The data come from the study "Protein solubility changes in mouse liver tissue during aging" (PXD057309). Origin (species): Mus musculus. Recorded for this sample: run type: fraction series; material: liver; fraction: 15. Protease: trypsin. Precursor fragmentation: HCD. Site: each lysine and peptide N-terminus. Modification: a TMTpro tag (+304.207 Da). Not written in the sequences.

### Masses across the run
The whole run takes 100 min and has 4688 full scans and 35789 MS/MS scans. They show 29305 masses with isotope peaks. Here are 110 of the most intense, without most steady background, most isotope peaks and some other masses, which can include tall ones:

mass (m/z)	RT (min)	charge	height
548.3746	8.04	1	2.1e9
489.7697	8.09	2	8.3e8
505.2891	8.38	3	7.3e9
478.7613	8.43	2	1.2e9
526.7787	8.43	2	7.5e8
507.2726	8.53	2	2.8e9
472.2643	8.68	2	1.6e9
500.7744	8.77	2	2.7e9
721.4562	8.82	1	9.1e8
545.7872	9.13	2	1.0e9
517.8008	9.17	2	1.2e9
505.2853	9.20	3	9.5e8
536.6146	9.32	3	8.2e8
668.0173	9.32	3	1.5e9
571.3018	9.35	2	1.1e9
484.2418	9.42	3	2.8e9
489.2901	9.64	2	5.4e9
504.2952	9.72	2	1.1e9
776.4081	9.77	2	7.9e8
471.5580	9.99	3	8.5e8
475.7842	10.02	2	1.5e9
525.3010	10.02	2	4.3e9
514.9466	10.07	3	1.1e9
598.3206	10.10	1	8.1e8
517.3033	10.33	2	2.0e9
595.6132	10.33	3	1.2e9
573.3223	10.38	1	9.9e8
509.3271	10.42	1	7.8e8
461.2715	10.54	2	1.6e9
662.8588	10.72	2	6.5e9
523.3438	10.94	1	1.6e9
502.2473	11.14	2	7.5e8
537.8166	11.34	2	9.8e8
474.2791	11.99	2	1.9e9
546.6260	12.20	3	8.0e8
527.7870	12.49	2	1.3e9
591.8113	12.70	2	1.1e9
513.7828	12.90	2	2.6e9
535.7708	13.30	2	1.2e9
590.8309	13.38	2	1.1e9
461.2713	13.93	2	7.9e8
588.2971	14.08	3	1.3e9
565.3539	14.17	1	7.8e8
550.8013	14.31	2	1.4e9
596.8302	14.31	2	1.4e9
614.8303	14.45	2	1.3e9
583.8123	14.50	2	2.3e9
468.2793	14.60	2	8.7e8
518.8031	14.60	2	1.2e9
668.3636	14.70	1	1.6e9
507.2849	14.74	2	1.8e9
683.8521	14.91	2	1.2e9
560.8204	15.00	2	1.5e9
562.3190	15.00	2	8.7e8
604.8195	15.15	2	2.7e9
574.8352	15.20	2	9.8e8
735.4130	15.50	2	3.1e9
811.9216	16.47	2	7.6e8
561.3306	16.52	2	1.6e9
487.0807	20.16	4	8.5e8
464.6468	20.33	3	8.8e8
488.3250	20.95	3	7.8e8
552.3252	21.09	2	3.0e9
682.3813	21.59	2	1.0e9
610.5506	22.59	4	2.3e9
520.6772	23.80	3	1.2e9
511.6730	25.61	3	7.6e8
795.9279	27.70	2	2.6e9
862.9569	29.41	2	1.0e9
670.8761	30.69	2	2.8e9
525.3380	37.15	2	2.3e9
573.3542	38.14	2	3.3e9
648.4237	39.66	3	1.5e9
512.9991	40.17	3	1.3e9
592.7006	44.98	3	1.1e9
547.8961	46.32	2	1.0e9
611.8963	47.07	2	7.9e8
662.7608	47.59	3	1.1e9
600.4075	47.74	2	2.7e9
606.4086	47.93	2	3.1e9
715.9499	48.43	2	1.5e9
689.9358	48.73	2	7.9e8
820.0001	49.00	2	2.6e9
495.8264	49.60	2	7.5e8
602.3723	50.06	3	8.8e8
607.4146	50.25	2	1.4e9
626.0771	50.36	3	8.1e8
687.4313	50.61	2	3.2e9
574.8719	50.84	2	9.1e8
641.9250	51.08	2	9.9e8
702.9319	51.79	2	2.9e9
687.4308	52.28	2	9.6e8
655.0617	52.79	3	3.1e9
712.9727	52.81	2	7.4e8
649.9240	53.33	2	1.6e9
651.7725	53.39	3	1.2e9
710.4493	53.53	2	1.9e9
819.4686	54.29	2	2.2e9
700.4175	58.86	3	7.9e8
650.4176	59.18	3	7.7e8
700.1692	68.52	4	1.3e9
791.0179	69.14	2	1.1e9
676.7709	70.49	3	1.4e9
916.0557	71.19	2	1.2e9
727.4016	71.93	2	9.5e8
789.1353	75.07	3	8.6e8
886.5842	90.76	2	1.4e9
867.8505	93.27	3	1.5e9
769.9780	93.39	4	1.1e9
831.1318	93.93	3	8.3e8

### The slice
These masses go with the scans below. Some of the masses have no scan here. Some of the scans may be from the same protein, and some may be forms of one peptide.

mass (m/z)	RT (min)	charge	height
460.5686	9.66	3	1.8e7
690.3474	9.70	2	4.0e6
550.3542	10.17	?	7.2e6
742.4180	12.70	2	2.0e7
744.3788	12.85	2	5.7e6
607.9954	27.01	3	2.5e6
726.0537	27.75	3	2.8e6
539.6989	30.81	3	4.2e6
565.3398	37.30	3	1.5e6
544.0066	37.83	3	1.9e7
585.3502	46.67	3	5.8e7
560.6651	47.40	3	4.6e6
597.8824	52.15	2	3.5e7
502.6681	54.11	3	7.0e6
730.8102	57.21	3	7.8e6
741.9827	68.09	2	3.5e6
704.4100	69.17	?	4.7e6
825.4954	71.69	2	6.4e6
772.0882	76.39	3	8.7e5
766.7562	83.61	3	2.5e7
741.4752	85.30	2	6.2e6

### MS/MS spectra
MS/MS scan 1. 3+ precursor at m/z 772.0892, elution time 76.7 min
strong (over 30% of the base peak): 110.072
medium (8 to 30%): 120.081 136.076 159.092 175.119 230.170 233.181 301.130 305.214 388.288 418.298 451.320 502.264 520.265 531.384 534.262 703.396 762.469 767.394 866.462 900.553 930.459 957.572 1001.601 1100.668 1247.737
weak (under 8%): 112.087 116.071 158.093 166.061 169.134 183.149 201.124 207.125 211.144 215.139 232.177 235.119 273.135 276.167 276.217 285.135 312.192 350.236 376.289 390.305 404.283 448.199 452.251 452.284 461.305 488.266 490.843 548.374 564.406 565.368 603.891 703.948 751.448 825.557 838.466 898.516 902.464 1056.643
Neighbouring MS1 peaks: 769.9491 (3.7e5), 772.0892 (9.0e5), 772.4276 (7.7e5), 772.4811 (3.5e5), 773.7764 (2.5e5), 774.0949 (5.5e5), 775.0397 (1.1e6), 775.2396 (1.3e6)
Putative peptide: M[+15.9949]SLDYHFVTPLTSLTIR
Posterior probability: 99%
From: Inter-alpha-trypsin inhibitor heavy chain H1 (Itih1, Q61702)
Fragment ions: 110.07: Imm-H; 112.09: Imm-R-NH3; 120.08: Imm-F; 136.08: Imm-Y; 158.09: y1-NH3+; 175.12: y1+; 183.15: int(PL-CO); 201.12: int(SL); 211.14: int(PL); 215.14: int(LT); 273.14: int(YH-CO); 285.14: int(HF); 301.13: int(YH); 305.21: cleaved tag; 312.19: int(TPL); 448.20: int(YHF); 452.25: b1+; 534.26: b6++; 703.40: b4-CH4SO+; 767.39: b4+; 866.46: b5-CH4SO+; 900.55: y8+; 902.46: a5+; 930.46: b5+; 1001.60: y9+; 1100.67: y10+; 1247.74: y11+

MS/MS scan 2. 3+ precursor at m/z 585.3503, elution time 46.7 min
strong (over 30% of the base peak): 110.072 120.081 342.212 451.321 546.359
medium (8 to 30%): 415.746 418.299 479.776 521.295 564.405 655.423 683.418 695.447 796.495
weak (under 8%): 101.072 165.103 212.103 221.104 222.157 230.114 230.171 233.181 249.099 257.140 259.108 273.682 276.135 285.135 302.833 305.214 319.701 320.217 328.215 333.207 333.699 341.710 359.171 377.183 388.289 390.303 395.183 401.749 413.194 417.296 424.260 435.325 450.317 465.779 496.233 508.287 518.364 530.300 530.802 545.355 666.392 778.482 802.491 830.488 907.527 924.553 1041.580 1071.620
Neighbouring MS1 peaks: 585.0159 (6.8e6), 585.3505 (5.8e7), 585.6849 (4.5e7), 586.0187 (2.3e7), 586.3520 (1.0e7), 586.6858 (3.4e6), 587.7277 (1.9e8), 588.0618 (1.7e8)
Putative peptide: LQHFQTMLK
Posterior probability: 99%
From: PTB-containing, cubilin and LRP1-interacting protein (Pid1, Q3UBG2)
Fragment ions: 101.07: Imm-Q; 110.07: Imm-H; 120.08: Imm-F; 212.10: int(QT-H2O); 230.11: int(QT); 257.14: int(HF-CO); 276.14: int(FQ); 285.14: int(HF); 305.21: cleaved tag; 333.21: b3-H2O++; 333.70: b3-NH3++; 342.21: b3++; 359.17: int(FQT-H2O); 377.18: int(FQT); 390.30: a1+; 413.19: int(QHF); 415.75: b4++; 418.30: b1+; 451.32: y1+; 479.78: b5++; 518.36: a2+; 521.30: b6-H2O++; 530.30: b6++; 546.36: b2+; 564.41: y2+; 655.42: a3+; 666.39: b3-NH3+; 683.42: b3+; 695.45: y3+; 778.48: y4-H2O+; 796.50: y4+; 802.49: a4+; 830.49: b4+; 907.53: y5-NH3+; 924.55: y5+; 1041.58: b6-H2O+; 1071.62: y6+

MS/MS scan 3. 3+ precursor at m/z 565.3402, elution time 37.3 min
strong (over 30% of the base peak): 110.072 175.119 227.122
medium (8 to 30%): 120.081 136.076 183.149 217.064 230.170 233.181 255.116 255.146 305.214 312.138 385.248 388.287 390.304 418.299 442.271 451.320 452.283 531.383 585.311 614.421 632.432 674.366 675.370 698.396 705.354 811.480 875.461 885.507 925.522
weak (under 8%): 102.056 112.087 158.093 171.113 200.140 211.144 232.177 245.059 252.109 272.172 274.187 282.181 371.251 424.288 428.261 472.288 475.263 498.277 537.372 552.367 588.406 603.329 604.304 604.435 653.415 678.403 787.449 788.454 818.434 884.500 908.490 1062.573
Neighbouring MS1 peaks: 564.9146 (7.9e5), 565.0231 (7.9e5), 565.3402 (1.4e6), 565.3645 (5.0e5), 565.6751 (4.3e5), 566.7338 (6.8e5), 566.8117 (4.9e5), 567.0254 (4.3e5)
Putative peptide: LLTHNLLSSHVR
Posterior probability: 99%
From: Multifunctional methyltransferase subunit TRM112-like protein (Trmt112, Q9DCG9)
Fragment ions: 110.07: Imm-H; 112.09: Imm-R-NH3; 158.09: y1-NH3+; 175.12: y1+; 252.11: int(HN); 274.19: y2+; 305.21: cleaved tag; 385.25: b4++; 390.30: a1+; 418.30: b1+; 442.27: b5++; 498.28: y4+; 531.38: b2+; 585.31: y5+; 604.44: a3+; 614.42: b3-H2O+; 632.43: b3+; 698.40: y6+; 811.48: y7+; 908.49: y8-NH3+; 925.52: y8+; 1062.57: y9+

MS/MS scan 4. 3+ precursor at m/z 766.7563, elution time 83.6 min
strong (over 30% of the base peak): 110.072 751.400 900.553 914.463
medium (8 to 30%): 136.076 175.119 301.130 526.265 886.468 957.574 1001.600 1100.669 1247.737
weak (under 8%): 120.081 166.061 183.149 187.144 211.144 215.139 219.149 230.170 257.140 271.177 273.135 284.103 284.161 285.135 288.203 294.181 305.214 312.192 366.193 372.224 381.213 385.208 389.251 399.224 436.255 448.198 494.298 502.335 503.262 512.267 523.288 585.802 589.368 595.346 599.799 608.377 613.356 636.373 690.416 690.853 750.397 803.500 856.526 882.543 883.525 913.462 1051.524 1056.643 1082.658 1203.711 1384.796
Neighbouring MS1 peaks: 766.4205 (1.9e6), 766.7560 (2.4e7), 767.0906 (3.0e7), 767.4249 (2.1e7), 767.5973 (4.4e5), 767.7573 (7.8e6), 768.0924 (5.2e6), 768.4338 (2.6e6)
Compared with scan 1, the neutral mass is about 16.00 Da lighter. Recurring here: scan 1's y1+, y8+, y9+, y10+ and y11+. Moved by the same mass, divided by the ion's charge: that scan's b1+ to 436.26, b4+ to 751.40, b5+ to 914.46, b6++ to 526.27.
Putative peptide: MSLDYHFVTPLTSLTIR
Posterior probability: 99%
From: Inter-alpha-trypsin inhibitor heavy chain H1 (Itih1, Q61702)
Fragment ions: 110.07: Imm-H; 120.08: Imm-F; 136.08: Imm-Y; 175.12: y1+; 183.15: int(PL-CO); 187.14: int(LT-CO); 211.14: int(PL); 215.14: int(LT); 257.14: int(HF-CO); 271.18: y2-NH3+; 273.14: int(YH-CO); 285.14: int(HF); 288.20: y2+; 294.18: int(TPL-H2O); 301.13: int(YH); 305.21: cleaved tag; 312.19: int(TPL); 372.22: y3-NH3+; 389.25: y3+; 399.22: int(PLTS); 436.26: b1+; 448.20: int(YHF); 502.34: y4+; 523.29: b2+; 526.27: b6++; 589.37: y5+; 599.80: b7++; 608.38: a3+; 613.36: int(PLTSLT); 636.37: b3+; 690.42: y6+; 690.85: b9-H2O++; 751.40: b4+; 803.50: y7+; 882.54: y8-H2O+; 883.53: y8-NH3+; 886.47: a5+; 900.55: y8+; 914.46: b5+; 1001.60: y9+; 1051.52: b6+; 1082.66: y10-H2O+; 1100.67: y10+; 1247.74: y11+; 1384.80: y12+

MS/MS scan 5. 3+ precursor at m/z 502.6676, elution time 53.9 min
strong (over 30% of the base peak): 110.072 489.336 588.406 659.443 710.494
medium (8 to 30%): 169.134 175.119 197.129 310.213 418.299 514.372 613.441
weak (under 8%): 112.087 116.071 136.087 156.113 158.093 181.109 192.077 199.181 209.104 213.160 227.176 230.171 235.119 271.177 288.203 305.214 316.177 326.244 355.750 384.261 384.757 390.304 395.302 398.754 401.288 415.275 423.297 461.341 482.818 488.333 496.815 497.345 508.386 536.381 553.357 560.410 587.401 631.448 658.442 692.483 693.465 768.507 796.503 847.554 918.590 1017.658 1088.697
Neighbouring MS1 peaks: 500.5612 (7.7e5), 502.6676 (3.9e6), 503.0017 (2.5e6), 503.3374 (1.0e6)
Putative peptide: LAVAHPVLLLR
Posterior probability: 99%
From: Integrator complex subunit 1 (Ints1, Q6P4S8)
Fragment ions: 110.07: Imm-H; 112.09: Imm-R-NH3; 158.09: y1-NH3+; 169.13: int(PV-CO); 175.12: y1+; 181.11: int(AH-CO); 197.13: int(PV); 199.18: int(LL-CO); 209.10: int(AH); 213.16: int(VL); 227.18: int(LL); 235.12: int(HP); 271.18: y2-NH3+; 288.20: y2+; 305.21: cleaved tag; 310.21: int(PVL); 326.24: int(VLL); 355.75: y6++; 384.26: y3-NH3+; 390.30: a1+; 398.75: b5++; 401.29: y3+; 418.30: b1+; 423.30: int(PVLL); 461.34: a2+; 489.34: b2+; 496.82: b7++; 497.35: y4-NH3+; 514.37: y4+; 536.38: int(PVLLL); 553.36: b8++; 560.41: a3+; 588.41: b3+; 613.44: y5+; 631.45: a4+; 659.44: b4+; 693.47: y6-NH3+; 710.49: y6+; 768.51: a5+; 796.50: b5+; 847.55: y7+; 918.59: y8+; 1017.66: y9+; 1088.70: y10+

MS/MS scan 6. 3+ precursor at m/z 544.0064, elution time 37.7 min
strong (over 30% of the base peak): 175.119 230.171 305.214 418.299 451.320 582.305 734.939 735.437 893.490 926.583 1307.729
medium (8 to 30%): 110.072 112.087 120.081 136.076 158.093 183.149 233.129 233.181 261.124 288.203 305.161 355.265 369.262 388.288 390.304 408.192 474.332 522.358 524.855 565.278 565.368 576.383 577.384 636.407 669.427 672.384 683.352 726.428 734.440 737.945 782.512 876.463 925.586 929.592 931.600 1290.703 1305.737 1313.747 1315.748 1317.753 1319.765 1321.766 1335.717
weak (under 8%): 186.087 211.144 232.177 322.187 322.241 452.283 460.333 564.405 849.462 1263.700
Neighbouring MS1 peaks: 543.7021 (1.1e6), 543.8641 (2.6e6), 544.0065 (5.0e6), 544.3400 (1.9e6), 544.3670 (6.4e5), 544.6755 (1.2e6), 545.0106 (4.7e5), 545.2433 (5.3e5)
Putative peptide: KPLTPYFR
Posterior probability: 98%
From: Nucleolar transcription factor 1 (Ubtf, P25976)
Fragment ions: 112.09: Imm-R-NH3; 120.08: Imm-F; 136.08: Imm-Y; 158.09: y1-NH3+; 175.12: y1+; 305.16: y2-NH3+; 305.21: cleaved tag; 322.19: y2+; 369.26: b1++; 408.19: int(PYF); 474.33: b3++; 524.86: b4++; 565.28: y4-NH3+; 582.31: y4+; 683.35: y5+; 876.46: y7-NH3+; 893.49: y7+

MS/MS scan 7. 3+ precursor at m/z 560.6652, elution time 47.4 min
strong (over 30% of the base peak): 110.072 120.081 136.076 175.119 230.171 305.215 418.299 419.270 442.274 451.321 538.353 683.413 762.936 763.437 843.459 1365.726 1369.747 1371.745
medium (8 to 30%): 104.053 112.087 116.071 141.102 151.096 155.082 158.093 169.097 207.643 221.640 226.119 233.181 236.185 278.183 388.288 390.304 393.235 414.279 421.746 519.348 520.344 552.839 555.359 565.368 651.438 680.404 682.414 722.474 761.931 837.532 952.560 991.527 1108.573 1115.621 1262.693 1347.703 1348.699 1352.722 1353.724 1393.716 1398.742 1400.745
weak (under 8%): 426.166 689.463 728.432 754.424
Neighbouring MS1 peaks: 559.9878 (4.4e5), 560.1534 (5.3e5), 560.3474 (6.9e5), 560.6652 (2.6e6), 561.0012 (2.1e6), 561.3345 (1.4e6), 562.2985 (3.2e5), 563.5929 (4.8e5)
Putative peptide: IFYDMKVR
Posterior probability: 99%
From: Destrin (Dstn, Q9R0P5)
Fragment ions: 104.05: Imm-M; 112.09: Imm-R-NH3; 120.08: Imm-F; 136.08: Imm-Y; 158.09: y1-NH3+; 175.12: y1+; 305.22: cleaved tag; 390.30: a1+; 418.30: b1+; 419.27: y4++; 426.17: int(FYD); 565.37: b2+; 689.46: y3-NH3+; 728.43: b3+; 837.53: y4+; 843.46: b4+; 952.56: y5+; 1115.62: y6+; 1262.69: y7+

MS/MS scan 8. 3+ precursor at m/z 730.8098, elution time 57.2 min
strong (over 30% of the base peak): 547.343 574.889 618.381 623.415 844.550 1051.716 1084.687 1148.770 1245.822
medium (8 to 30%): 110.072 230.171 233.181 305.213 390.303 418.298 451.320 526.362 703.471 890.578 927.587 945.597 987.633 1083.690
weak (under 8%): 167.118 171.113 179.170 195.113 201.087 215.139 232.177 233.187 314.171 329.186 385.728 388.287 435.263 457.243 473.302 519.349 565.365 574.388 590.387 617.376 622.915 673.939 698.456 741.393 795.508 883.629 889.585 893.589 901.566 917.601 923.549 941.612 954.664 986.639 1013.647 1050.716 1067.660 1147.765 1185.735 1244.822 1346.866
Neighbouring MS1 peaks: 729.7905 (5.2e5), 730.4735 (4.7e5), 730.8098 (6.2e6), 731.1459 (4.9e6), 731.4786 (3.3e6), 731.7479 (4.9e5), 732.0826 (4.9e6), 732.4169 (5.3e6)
Putative peptide: LEAIITPPPAKK
Posterior probability: 99%
From: Core histone macro-H2A.1 (Macroh2a1, Q9QZQ8)
Fragment ions: 167.12: int(PP-CO); 195.11: int(PP); 201.09: int(EA); 215.14: int(IT); 305.21: cleaved tag; 314.17: int(EAI); 390.30: a1+; 418.30: b1+; 451.32: y1+; 519.35: a2+; 526.36: y4++; 547.34: b2+; 574.89: y5++; 590.39: a3+; 618.38: b3+; 623.42: y6++; 673.94: y7++; 698.46: int(PPAK); 795.51: int(PPPAK); 844.55: b5+; 883.63: y2+; 917.60: a6+; 927.59: b6-H2O+; 945.60: b6+; 954.66: y3+; 1051.72: y4+; 1148.77: y5+; 1245.82: y6+; 1346.87: y7+

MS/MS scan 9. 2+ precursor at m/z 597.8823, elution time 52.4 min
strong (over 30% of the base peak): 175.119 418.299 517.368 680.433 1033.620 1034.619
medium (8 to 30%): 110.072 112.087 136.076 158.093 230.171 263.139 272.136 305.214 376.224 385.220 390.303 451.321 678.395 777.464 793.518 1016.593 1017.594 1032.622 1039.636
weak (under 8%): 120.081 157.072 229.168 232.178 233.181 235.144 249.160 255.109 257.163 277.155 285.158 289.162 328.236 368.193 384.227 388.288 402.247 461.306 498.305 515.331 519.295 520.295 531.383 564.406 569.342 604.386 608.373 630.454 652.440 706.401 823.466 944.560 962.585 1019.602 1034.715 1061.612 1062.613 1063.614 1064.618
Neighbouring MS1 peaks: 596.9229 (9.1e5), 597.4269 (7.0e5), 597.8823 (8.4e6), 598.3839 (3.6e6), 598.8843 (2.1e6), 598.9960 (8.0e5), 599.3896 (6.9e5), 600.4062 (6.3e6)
Putative peptide: LVYILNR
Posterior probability: 99%
From: Splicing factor 3B subunit 3 (Sf3b3, Q921M3)
Fragment ions: 112.09: Imm-R-NH3; 136.08: Imm-Y; 158.09: y1-NH3+; 175.12: y1+; 272.14: y2-NH3+; 289.16: y2+; 305.21: cleaved tag; 376.22: int(VYI); 385.22: y3-NH3+; 390.30: a1+; 402.25: y3+; 418.30: b1+; 498.31: y4-NH3+; 515.33: y4+; 517.37: b2+; 652.44: a3+; 678.40: y5+; 680.43: b3+; 777.46: y6+; 793.52: b4+

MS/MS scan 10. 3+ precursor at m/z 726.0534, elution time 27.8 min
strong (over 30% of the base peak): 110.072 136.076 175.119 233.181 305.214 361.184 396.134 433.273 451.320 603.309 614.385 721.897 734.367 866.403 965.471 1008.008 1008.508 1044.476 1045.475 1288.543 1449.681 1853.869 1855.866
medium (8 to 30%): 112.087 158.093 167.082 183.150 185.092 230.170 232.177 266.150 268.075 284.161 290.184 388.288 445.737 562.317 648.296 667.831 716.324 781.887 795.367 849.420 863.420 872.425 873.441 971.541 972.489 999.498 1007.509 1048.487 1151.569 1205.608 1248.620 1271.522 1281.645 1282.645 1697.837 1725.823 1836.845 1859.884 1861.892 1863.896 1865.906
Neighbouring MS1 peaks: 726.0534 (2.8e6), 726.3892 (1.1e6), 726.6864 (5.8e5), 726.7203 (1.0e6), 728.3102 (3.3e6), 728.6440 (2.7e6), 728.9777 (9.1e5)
Putative peptide: QEGDRLSDEDLYK
Posterior probability: 99%
From: Dedicator of cytokinesis protein 7 (Dock7, Q8R1A4)
Fragment ions: 112.09: Imm-R-NH3; 136.08: Imm-Y; 305.21: cleaved tag; 433.27: b1+; 445.74: b5++; 451.32: y1+; 562.32: b2+; 603.31: b8++; 614.39: y2+; 667.83: b9++; 721.90: y9++; 734.37: b4+; 781.89: b11++; 863.42: b12++; 873.44: b5-NH3+; 971.54: y5+; 1205.61: b8+; 1449.68: b10+; 1697.84: a12+; 1725.82: b12+

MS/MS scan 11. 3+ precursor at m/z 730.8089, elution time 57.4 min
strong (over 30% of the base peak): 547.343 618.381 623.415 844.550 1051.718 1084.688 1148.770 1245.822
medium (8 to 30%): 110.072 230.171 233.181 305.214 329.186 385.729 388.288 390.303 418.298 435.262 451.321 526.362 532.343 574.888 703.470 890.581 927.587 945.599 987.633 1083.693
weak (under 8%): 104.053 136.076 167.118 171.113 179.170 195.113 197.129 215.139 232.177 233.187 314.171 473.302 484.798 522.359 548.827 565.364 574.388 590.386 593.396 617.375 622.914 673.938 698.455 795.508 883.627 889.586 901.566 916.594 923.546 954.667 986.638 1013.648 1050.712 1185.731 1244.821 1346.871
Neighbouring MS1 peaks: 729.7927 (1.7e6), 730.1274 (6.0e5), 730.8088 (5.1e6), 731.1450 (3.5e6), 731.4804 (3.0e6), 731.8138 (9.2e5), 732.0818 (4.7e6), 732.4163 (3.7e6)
Same precursor as scan 8 and at about the same time. Shared peaks include scan 8's y4+, y4++, y5+, y5++, y6+, y6++, y7+ and y7++.
Putative peptide: LEAIITPPPAKK
Posterior probability: 99%
From: Core histone macro-H2A.1 (Macroh2a1, Q9QZQ8)
Fragment ions: 167.12: int(PP-CO); 195.11: int(PP); 197.13: int(IT-H2O); 215.14: int(IT); 305.21: cleaved tag; 314.17: int(EAI); 390.30: a1+; 418.30: b1+; 451.32: y1+; 526.36: y4++; 547.34: b2+; 574.89: y5++; 590.39: a3+; 618.38: b3+; 623.42: y6++; 673.94: y7++; 698.46: int(PPAK); 795.51: int(PPPAK); 844.55: b5+; 883.63: y2+; 927.59: b6-H2O+; 945.60: b6+; 954.67: y3+; 1051.72: y4+; 1148.77: y5+; 1245.82: y6+; 1346.87: y7+

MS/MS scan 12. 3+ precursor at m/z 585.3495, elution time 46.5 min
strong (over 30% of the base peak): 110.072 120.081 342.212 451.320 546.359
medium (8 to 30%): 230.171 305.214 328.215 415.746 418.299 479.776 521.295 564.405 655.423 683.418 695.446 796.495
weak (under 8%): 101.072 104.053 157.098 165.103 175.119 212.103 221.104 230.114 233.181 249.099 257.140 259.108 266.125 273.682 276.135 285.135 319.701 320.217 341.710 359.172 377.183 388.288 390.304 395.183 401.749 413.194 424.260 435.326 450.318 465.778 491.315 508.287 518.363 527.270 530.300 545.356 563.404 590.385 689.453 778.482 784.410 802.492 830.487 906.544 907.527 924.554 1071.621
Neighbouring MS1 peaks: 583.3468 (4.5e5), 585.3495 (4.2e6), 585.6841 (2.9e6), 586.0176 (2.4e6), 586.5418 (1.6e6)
The same precursor as scan 2 and at about the same time. The peaks in common include scan 2's b5++, b6++, y1+, y2+, y3+, y4+, y5+ and y6+.
Putative peptide: LQHFQTMLK
Posterior probability: 99%
From: PTB-containing, cubilin and LRP1-interacting protein (Pid1, Q3UBG2)
Fragment ions: 101.07: Imm-Q; 104.05: Imm-M; 110.07: Imm-H; 120.08: Imm-F; 212.10: int(QT-H2O); 230.11: int(QT); 257.14: int(HF-CO); 266.13: int(QH); 276.14: int(FQ); 285.14: int(HF); 305.21: cleaved tag; 342.21: b3++; 359.17: int(FQT-H2O); 377.18: int(FQT); 390.30: a1+; 413.19: int(QHF); 415.75: b4++; 418.30: b1+; 451.32: y1+; 479.78: b5++; 518.36: a2+; 521.30: b6-H2O++; 530.30: b6++; 546.36: b2+; 564.41: y2+; 655.42: a3+; 683.42: b3+; 695.45: y3+; 778.48: y4-H2O+; 796.50: y4+; 802.49: a4+; 830.49: b4+; 906.54: y5-H2O+; 907.53: y5-NH3+; 924.55: y5+; 1071.62: y6+

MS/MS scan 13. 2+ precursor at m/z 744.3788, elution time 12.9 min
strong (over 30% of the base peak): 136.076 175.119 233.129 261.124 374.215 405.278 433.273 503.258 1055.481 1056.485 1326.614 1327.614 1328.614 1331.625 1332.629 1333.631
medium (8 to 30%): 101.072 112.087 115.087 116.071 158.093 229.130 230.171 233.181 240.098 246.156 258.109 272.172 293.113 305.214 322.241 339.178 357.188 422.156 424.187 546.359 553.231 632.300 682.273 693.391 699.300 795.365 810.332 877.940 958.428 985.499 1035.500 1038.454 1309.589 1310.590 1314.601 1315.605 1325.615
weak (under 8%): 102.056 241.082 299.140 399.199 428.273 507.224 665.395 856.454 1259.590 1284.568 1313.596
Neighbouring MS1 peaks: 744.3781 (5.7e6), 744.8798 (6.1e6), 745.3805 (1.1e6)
Putative peptide: QPYYEEQAR
Posterior probability: 99%
From: Transcription factor SOX-13 (Sox13, Q04891) (or a close relative)
Fragment ions: 101.07: Imm-Q; 102.06: Imm-E; 112.09: Imm-R-NH3; 136.08: Imm-Y; 158.09: y1-NH3+; 175.12: y1+; 229.13: y2-NH3+; 246.16: y2+; 305.21: cleaved tag; 357.19: y3-NH3+; 374.22: y3+; 405.28: a1+; 422.16: int(YEE); 424.19: int(PYY); 433.27: b1+; 503.26: y4+; 553.23: int(PYYE); 632.30: y5+; 665.40: a3+; 682.27: int(PYYEE); 693.39: b3+; 795.37: y6+; 810.33: int(PYYEEQ); 856.45: b4+; 958.43: y7+; 985.50: b5+; 1038.45: y8-NH3+; 1055.48: y8+; 1056.49: y8+ iso1

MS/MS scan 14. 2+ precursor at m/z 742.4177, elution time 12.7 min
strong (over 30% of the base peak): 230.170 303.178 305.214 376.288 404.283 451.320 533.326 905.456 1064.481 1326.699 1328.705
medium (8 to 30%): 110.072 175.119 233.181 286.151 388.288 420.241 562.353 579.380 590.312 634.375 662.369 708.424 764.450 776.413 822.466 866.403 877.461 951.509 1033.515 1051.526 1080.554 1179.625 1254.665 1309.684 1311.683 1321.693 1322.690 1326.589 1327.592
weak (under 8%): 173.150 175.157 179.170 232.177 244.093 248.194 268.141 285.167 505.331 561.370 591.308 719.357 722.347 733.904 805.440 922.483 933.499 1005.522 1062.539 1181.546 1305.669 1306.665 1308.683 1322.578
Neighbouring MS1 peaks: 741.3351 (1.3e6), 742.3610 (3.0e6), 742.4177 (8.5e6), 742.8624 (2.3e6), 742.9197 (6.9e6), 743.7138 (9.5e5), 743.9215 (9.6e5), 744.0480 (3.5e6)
Putative peptide: VEENEQK
Posterior probability: 99%
From: Protein diaphanous homolog 2 (Diaph2, O70566)
Fragment ions: 244.09: int(EN); 305.21: cleaved tag; 376.29: a1+; 404.28: b1+; 451.32: y1+; 505.33: a2+; 533.33: b2+; 561.37: y2-H2O+; 562.35: y2-NH3+; 579.38: y2+; 634.38: a3+; 662.37: b3+; 708.42: y3+; 733.90: p-NH3++; 776.41: b4+; 805.44: y4-NH3+; 822.47: y4+; 877.46: a5+; 905.46: b5+; 933.50: y5-H2O+; 951.51: y5+; 1005.52: a6+; 1033.52: b6+; 1062.54: y6-H2O+; 1080.55: y6+

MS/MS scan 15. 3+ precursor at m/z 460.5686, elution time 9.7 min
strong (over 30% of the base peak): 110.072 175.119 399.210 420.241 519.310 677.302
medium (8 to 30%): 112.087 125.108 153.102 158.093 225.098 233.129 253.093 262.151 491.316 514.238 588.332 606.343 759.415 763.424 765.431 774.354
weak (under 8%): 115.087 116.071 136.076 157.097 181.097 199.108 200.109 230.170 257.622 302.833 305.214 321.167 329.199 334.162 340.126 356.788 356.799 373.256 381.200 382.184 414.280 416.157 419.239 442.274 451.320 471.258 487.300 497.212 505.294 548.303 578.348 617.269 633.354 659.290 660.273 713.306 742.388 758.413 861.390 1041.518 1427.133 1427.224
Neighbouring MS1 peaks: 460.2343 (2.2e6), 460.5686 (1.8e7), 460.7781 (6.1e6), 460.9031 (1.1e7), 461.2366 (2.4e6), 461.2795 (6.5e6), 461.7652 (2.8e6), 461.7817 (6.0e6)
Putative peptide: DVSPYDHSR
Posterior probability: 99%
From: Tyrosine-protein phosphatase non-receptor type 2 (Ptpn2, Q06180)
Fragment ions: 110.07: Imm-H; 112.09: Imm-R-NH3; 136.08: Imm-Y; 158.09: y1-NH3+; 175.12: y1+; 200.11: y3++; 225.10: int(HS); 253.09: int(DH); 257.62: y4++; 262.15: y2+; 305.21: cleaved tag; 340.13: int(DHS); 381.20: y3-H2O+; 382.18: y3-NH3+; 399.21: y3+; 416.16: int(YDH); 420.24: b1+; 491.32: a2+; 497.21: y4-NH3+; 514.24: y4+; 519.31: b2+; 578.35: a3+; 588.33: b3-H2O+; 606.34: b3+; 659.29: y5-H2O+; 660.27: y5-NH3+; 677.30: y5+; 774.35: y6+; 861.39: y7+

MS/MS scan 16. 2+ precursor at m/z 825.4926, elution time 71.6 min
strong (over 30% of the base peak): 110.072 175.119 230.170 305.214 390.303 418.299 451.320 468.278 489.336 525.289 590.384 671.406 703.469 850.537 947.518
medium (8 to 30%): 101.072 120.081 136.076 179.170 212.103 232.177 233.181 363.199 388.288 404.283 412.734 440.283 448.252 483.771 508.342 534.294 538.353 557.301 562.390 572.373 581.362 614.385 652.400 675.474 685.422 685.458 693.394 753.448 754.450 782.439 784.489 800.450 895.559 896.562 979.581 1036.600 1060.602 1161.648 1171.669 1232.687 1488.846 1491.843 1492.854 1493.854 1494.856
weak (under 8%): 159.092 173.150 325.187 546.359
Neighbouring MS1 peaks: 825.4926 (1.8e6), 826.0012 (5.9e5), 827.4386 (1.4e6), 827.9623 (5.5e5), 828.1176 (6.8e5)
Putative peptide: LATLFEGYK
Posterior probability: 99%
From: DALR anticodon-binding domain-containing protein 3 (Dalrd3, Q6PJN8)
Fragment ions: 120.08: Imm-F; 136.08: Imm-Y; 305.21: cleaved tag; 390.30: a1+; 418.30: b1+; 451.32: y1+; 489.34: b2+; 562.39: a3+; 572.37: b3-H2O+; 590.38: b3+; 614.39: y2+; 671.41: y3+; 675.47: a4+; 685.46: b4-H2O+; 703.47: b4+; 782.44: y4-H2O+; 800.45: y4+; 850.54: b5+; 947.52: y5+; 979.58: b6+; 1036.60: b7+; 1060.60: y6+; 1161.65: y7+; 1232.69: y8+

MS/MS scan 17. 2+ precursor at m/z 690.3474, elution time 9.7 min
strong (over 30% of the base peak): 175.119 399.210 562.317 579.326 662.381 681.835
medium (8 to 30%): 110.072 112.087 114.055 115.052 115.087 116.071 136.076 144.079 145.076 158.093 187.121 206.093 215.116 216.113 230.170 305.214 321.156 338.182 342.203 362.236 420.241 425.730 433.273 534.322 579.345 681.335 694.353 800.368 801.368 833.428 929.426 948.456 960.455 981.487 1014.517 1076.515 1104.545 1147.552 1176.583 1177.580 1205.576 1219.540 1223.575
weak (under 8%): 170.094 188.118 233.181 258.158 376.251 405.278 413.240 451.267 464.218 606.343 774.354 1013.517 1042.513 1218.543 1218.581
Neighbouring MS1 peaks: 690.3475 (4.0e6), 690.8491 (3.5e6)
Same neutral mass as scan 15, in a different charge state and at about the same time. The peaks in common include that scan's b1+, b3+, y1+, y3+ and y6+.
Putative peptide: DVSPYDHSR
Posterior probability: 85%
From: Tyrosine-protein phosphatase non-receptor type 2 (Ptpn2, Q06180)
Fragment ions: 110.07: Imm-H; 112.09: Imm-R-NH3; 136.08: Imm-Y; 158.09: y1-NH3+; 175.12: y1+; 305.21: cleaved tag; 399.21: y3+; 420.24: b1+; 606.34: b3+; 681.84: p-NH3++; 774.35: y6+; 960.46: y8+; 981.49: b6+; 1177.58: a8+; 1205.58: b8+

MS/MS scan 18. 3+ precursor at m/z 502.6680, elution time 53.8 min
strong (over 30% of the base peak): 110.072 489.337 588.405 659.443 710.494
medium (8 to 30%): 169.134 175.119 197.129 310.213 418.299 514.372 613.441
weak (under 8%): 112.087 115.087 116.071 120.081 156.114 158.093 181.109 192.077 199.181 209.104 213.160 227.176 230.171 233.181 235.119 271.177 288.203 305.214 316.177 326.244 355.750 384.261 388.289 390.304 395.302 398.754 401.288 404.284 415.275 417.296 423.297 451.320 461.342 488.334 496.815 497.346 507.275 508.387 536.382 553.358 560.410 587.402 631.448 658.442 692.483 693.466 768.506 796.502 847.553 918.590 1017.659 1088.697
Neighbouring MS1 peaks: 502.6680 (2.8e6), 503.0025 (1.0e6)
Same precursor as scan 5 and at about the same time. Shared peaks include scan 5's y4+, y5+, y6+, y6++, y7+, y8+, y9+ and y10+.
Putative peptide: LAVAHPVLLLR
Posterior probability: 99%
From: Integrator complex subunit 1 (Ints1, Q6P4S8)
Fragment ions: 110.07: Imm-H; 112.09: Imm-R-NH3; 158.09: y1-NH3+; 169.13: int(PV-CO); 175.12: y1+; 181.11: int(AH-CO); 197.13: int(PV); 199.18: int(LL-CO); 209.10: int(AH); 213.16: int(VL); 227.18: int(LL); 235.12: int(HP); 271.18: y2-NH3+; 288.20: y2+; 305.21: cleaved tag; 310.21: int(PVL); 326.24: int(VLL); 355.75: y6++; 384.26: y3-NH3+; 390.30: a1+; 398.75: b5++; 401.29: y3+; 418.30: b1+; 423.30: int(PVLL); 461.34: a2+; 489.34: b2+; 496.82: b7++; 497.35: y4-NH3+; 514.37: y4+; 536.38: int(PVLLL); 553.36: b8++; 560.41: a3+; 588.41: b3+; 613.44: y5+; 631.45: a4+; 659.44: b4+; 693.47: y6-NH3+; 710.49: y6+; 768.51: a5+; 796.50: b5+; 847.55: y7+; 918.59: y8+; 1017.66: y9+; 1088.70: y10+

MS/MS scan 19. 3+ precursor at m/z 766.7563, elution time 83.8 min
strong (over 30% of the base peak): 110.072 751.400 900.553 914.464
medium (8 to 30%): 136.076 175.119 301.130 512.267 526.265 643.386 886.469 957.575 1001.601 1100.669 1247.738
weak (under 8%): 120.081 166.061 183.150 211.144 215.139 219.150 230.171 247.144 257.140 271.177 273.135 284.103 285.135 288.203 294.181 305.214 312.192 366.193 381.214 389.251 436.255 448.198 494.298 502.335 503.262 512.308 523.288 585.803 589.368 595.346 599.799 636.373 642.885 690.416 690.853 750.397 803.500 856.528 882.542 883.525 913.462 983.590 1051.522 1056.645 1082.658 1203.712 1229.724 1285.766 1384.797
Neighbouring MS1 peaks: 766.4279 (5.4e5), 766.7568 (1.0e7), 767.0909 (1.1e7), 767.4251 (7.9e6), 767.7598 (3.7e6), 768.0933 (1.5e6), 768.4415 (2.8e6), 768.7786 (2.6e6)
The same precursor as scan 4 and at about the same time. Recurring here: that scan's y5+, y6+, y7+, y8+, y9+, y10+, y11+ and y12+.
Putative peptide: MSLDYHFVTPLTSLTIR
Posterior probability: 99%
From: Inter-alpha-trypsin inhibitor heavy chain H1 (Itih1, Q61702)
Fragment ions: 110.07: Imm-H; 120.08: Imm-F; 136.08: Imm-Y; 175.12: y1+; 183.15: int(PL-CO); 211.14: int(PL); 215.14: int(LT); 219.15: int(FV-CO); 247.14: int(FV); 257.14: int(HF-CO); 271.18: y2-NH3+; 273.14: int(YH-CO); 285.14: int(HF); 288.20: y2+; 294.18: int(TPL-H2O); 301.13: int(YH); 305.21: cleaved tag; 312.19: int(TPL); 389.25: y3+; 436.26: b1+; 448.20: int(YHF); 502.34: y4+; 512.31: int(PLTSL); 523.29: b2+; 526.27: b6++; 589.37: y5+; 599.80: b7++; 636.37: b3+; 690.42: y6+; 690.85: b9-H2O++; 751.40: b4+; 803.50: y7+; 882.54: y8-H2O+; 883.53: y8-NH3+; 886.47: a5+; 900.55: y8+; 914.46: b5+; 983.59: y9-H2O+; 1001.60: y9+; 1051.52: b6+; 1082.66: y10-H2O+; 1100.67: y10+; 1229.72: y11-H2O+; 1247.74: y11+; 1384.80: y12+

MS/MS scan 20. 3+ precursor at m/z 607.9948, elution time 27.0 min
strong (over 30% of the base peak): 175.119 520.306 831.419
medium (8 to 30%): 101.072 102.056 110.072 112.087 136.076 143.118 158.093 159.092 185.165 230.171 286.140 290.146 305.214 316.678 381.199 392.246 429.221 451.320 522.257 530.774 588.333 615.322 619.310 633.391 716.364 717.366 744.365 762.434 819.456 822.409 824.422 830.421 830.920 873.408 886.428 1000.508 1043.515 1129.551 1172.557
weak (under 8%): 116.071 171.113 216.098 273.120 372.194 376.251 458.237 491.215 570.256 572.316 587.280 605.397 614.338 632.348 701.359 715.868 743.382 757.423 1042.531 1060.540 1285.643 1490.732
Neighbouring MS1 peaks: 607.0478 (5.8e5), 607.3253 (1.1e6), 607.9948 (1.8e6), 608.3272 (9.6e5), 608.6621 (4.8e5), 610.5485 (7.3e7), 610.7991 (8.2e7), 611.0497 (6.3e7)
Putative peptide: SQLEGLEESVRDR
Posterior probability: 99%
From: Plexin-B2 (Plxnb2, B2RXS4)
Fragment ions: 101.07: Imm-Q; 102.06: Imm-E; 112.09: Imm-R-NH3; 143.12: int(GL-CO); 158.09: y1-NH3+; 171.11: int(GL); 175.12: y1+; 273.12: y2-NH3+; 290.15: y2+; 305.21: cleaved tag; 316.68: y5++; 372.19: y6-H2O++; 381.20: y6++; 392.25: b1+; 429.22: y3-NH3+; 458.24: int(SVRD); 520.31: b2+; 522.26: y9-NH3++; 530.77: y9++; 605.40: a3+; 614.34: y5-H2O+; 615.32: y5-NH3+; 632.35: y5+; 633.39: b3+; 715.87: y12++; 743.38: y6-H2O+; 744.37: y6-NH3+; 762.43: b4+; 819.46: b5+; 873.41: y7-NH3+; 1042.53: y9-H2O+; 1043.52: y9-NH3+; 1060.54: y9+; 1172.56: y10-NH3+; 1285.64: y11-NH3+

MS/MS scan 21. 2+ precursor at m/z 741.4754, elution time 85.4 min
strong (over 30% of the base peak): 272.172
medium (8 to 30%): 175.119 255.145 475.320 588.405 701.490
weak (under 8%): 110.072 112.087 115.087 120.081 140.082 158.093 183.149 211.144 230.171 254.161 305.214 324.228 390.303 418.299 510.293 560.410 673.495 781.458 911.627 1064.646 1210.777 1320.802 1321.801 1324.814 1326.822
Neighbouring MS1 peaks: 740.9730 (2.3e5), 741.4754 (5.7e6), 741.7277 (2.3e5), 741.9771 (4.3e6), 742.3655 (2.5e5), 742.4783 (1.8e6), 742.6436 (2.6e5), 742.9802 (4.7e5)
Putative peptide: LGLIPILADPR
Posterior probability: 99%
From: DNA-directed RNA polymerases I and III subunit RPAC1 (Polr1c, P52432)
Fragment ions: 112.09: Imm-R-NH3; 158.09: y1-NH3+; 175.12: y1+; 183.15: int(IP-CO); 211.14: int(IP); 254.16: y2-H2O+; 255.15: y2-NH3+; 272.17: y2+; 305.21: cleaved tag; 324.23: int(LIP); 390.30: a1+; 418.30: b1+; 475.32: b2+; 510.29: int(PILAD); 560.41: a3+; 588.41: b3+; 673.50: a4+; 701.49: b4+; 781.46: y7+; 911.63: b6+; 1064.65: y10+; 1210.78: b9+

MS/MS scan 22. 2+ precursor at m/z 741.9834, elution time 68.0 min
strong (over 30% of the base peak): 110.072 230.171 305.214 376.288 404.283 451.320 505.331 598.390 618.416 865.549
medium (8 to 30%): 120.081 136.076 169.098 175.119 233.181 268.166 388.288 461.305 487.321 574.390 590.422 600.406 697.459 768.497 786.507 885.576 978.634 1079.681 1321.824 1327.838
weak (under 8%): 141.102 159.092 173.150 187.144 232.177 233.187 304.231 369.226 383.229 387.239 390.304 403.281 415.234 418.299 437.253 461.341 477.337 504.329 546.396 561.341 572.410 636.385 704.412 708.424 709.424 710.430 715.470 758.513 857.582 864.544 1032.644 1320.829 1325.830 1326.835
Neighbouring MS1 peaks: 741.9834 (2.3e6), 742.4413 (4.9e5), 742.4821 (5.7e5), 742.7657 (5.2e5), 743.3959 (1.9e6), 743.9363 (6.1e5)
Putative peptide: VTIPFGIK
Posterior probability: 98%
From: Tip-associated protein (Nxf3, Q4ZGD9)
Fragment ions: 120.08: Imm-F; 305.21: cleaved tag; 376.29: a1+; 404.28: b1+; 415.23: int(IPFG); 451.32: y1+; 477.34: a2+; 487.32: b2-H2O+; 505.33: b2+; 546.40: y2-H2O+; 590.42: a3+; 600.41: b3-H2O+; 618.42: b3+; 697.46: b4-H2O+; 715.47: b4+; 768.50: y4+; 865.55: y5+; 978.63: y6+; 1032.64: b7+; 1079.68: y7+

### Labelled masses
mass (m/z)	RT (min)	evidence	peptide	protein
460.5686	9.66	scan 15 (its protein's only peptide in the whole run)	DVSPYDHSR	Ptpn2 (rests on one peptide)
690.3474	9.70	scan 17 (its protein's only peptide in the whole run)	DVSPYDHSR	Ptpn2 (rests on one peptide)
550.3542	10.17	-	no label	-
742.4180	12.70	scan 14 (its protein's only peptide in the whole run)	VEENEQK	Diaph2 (rests on one peptide)
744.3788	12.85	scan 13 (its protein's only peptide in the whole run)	QPYYEEQAR	Sox13 (or a close relative) (rests on one peptide)
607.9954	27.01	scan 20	SQLEGLEESVRDR	Plxnb2
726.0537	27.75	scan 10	QEGDRLSDEDLYK	Dock7
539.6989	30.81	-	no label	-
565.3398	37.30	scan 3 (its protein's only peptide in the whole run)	LLTHNLLSSHVR	Trmt112 (rests on one peptide)
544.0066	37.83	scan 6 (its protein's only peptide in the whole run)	KPLTPYFR	Ubtf (rests on one peptide)
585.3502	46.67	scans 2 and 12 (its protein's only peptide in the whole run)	LQHFQTMLK	Pid1 (rests on one peptide)
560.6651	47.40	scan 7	IFYDMKVR	Dstn
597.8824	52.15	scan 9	LVYILNR	Sf3b3
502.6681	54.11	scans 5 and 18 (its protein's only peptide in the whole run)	LAVAHPVLLLR	Ints1 (rests on one peptide)
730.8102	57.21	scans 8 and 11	LEAIITPPPAKK	Macroh2a1
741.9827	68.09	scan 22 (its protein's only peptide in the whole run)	VTIPFGIK	Nxf3 (rests on one peptide)
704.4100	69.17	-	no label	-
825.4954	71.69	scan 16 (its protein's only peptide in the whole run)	LATLFEGYK	Dalrd3 (rests on one peptide)
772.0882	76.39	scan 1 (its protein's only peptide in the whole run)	M[+15.9949]SLDYHFVTPLTSLTIR	Itih1 (rests on one peptide)
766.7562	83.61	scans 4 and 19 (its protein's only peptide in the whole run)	MSLDYHFVTPLTSLTIR	Itih1 (rests on one peptide)
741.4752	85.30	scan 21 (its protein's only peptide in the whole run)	LGLIPILADPR	Polr1c (rests on one peptide)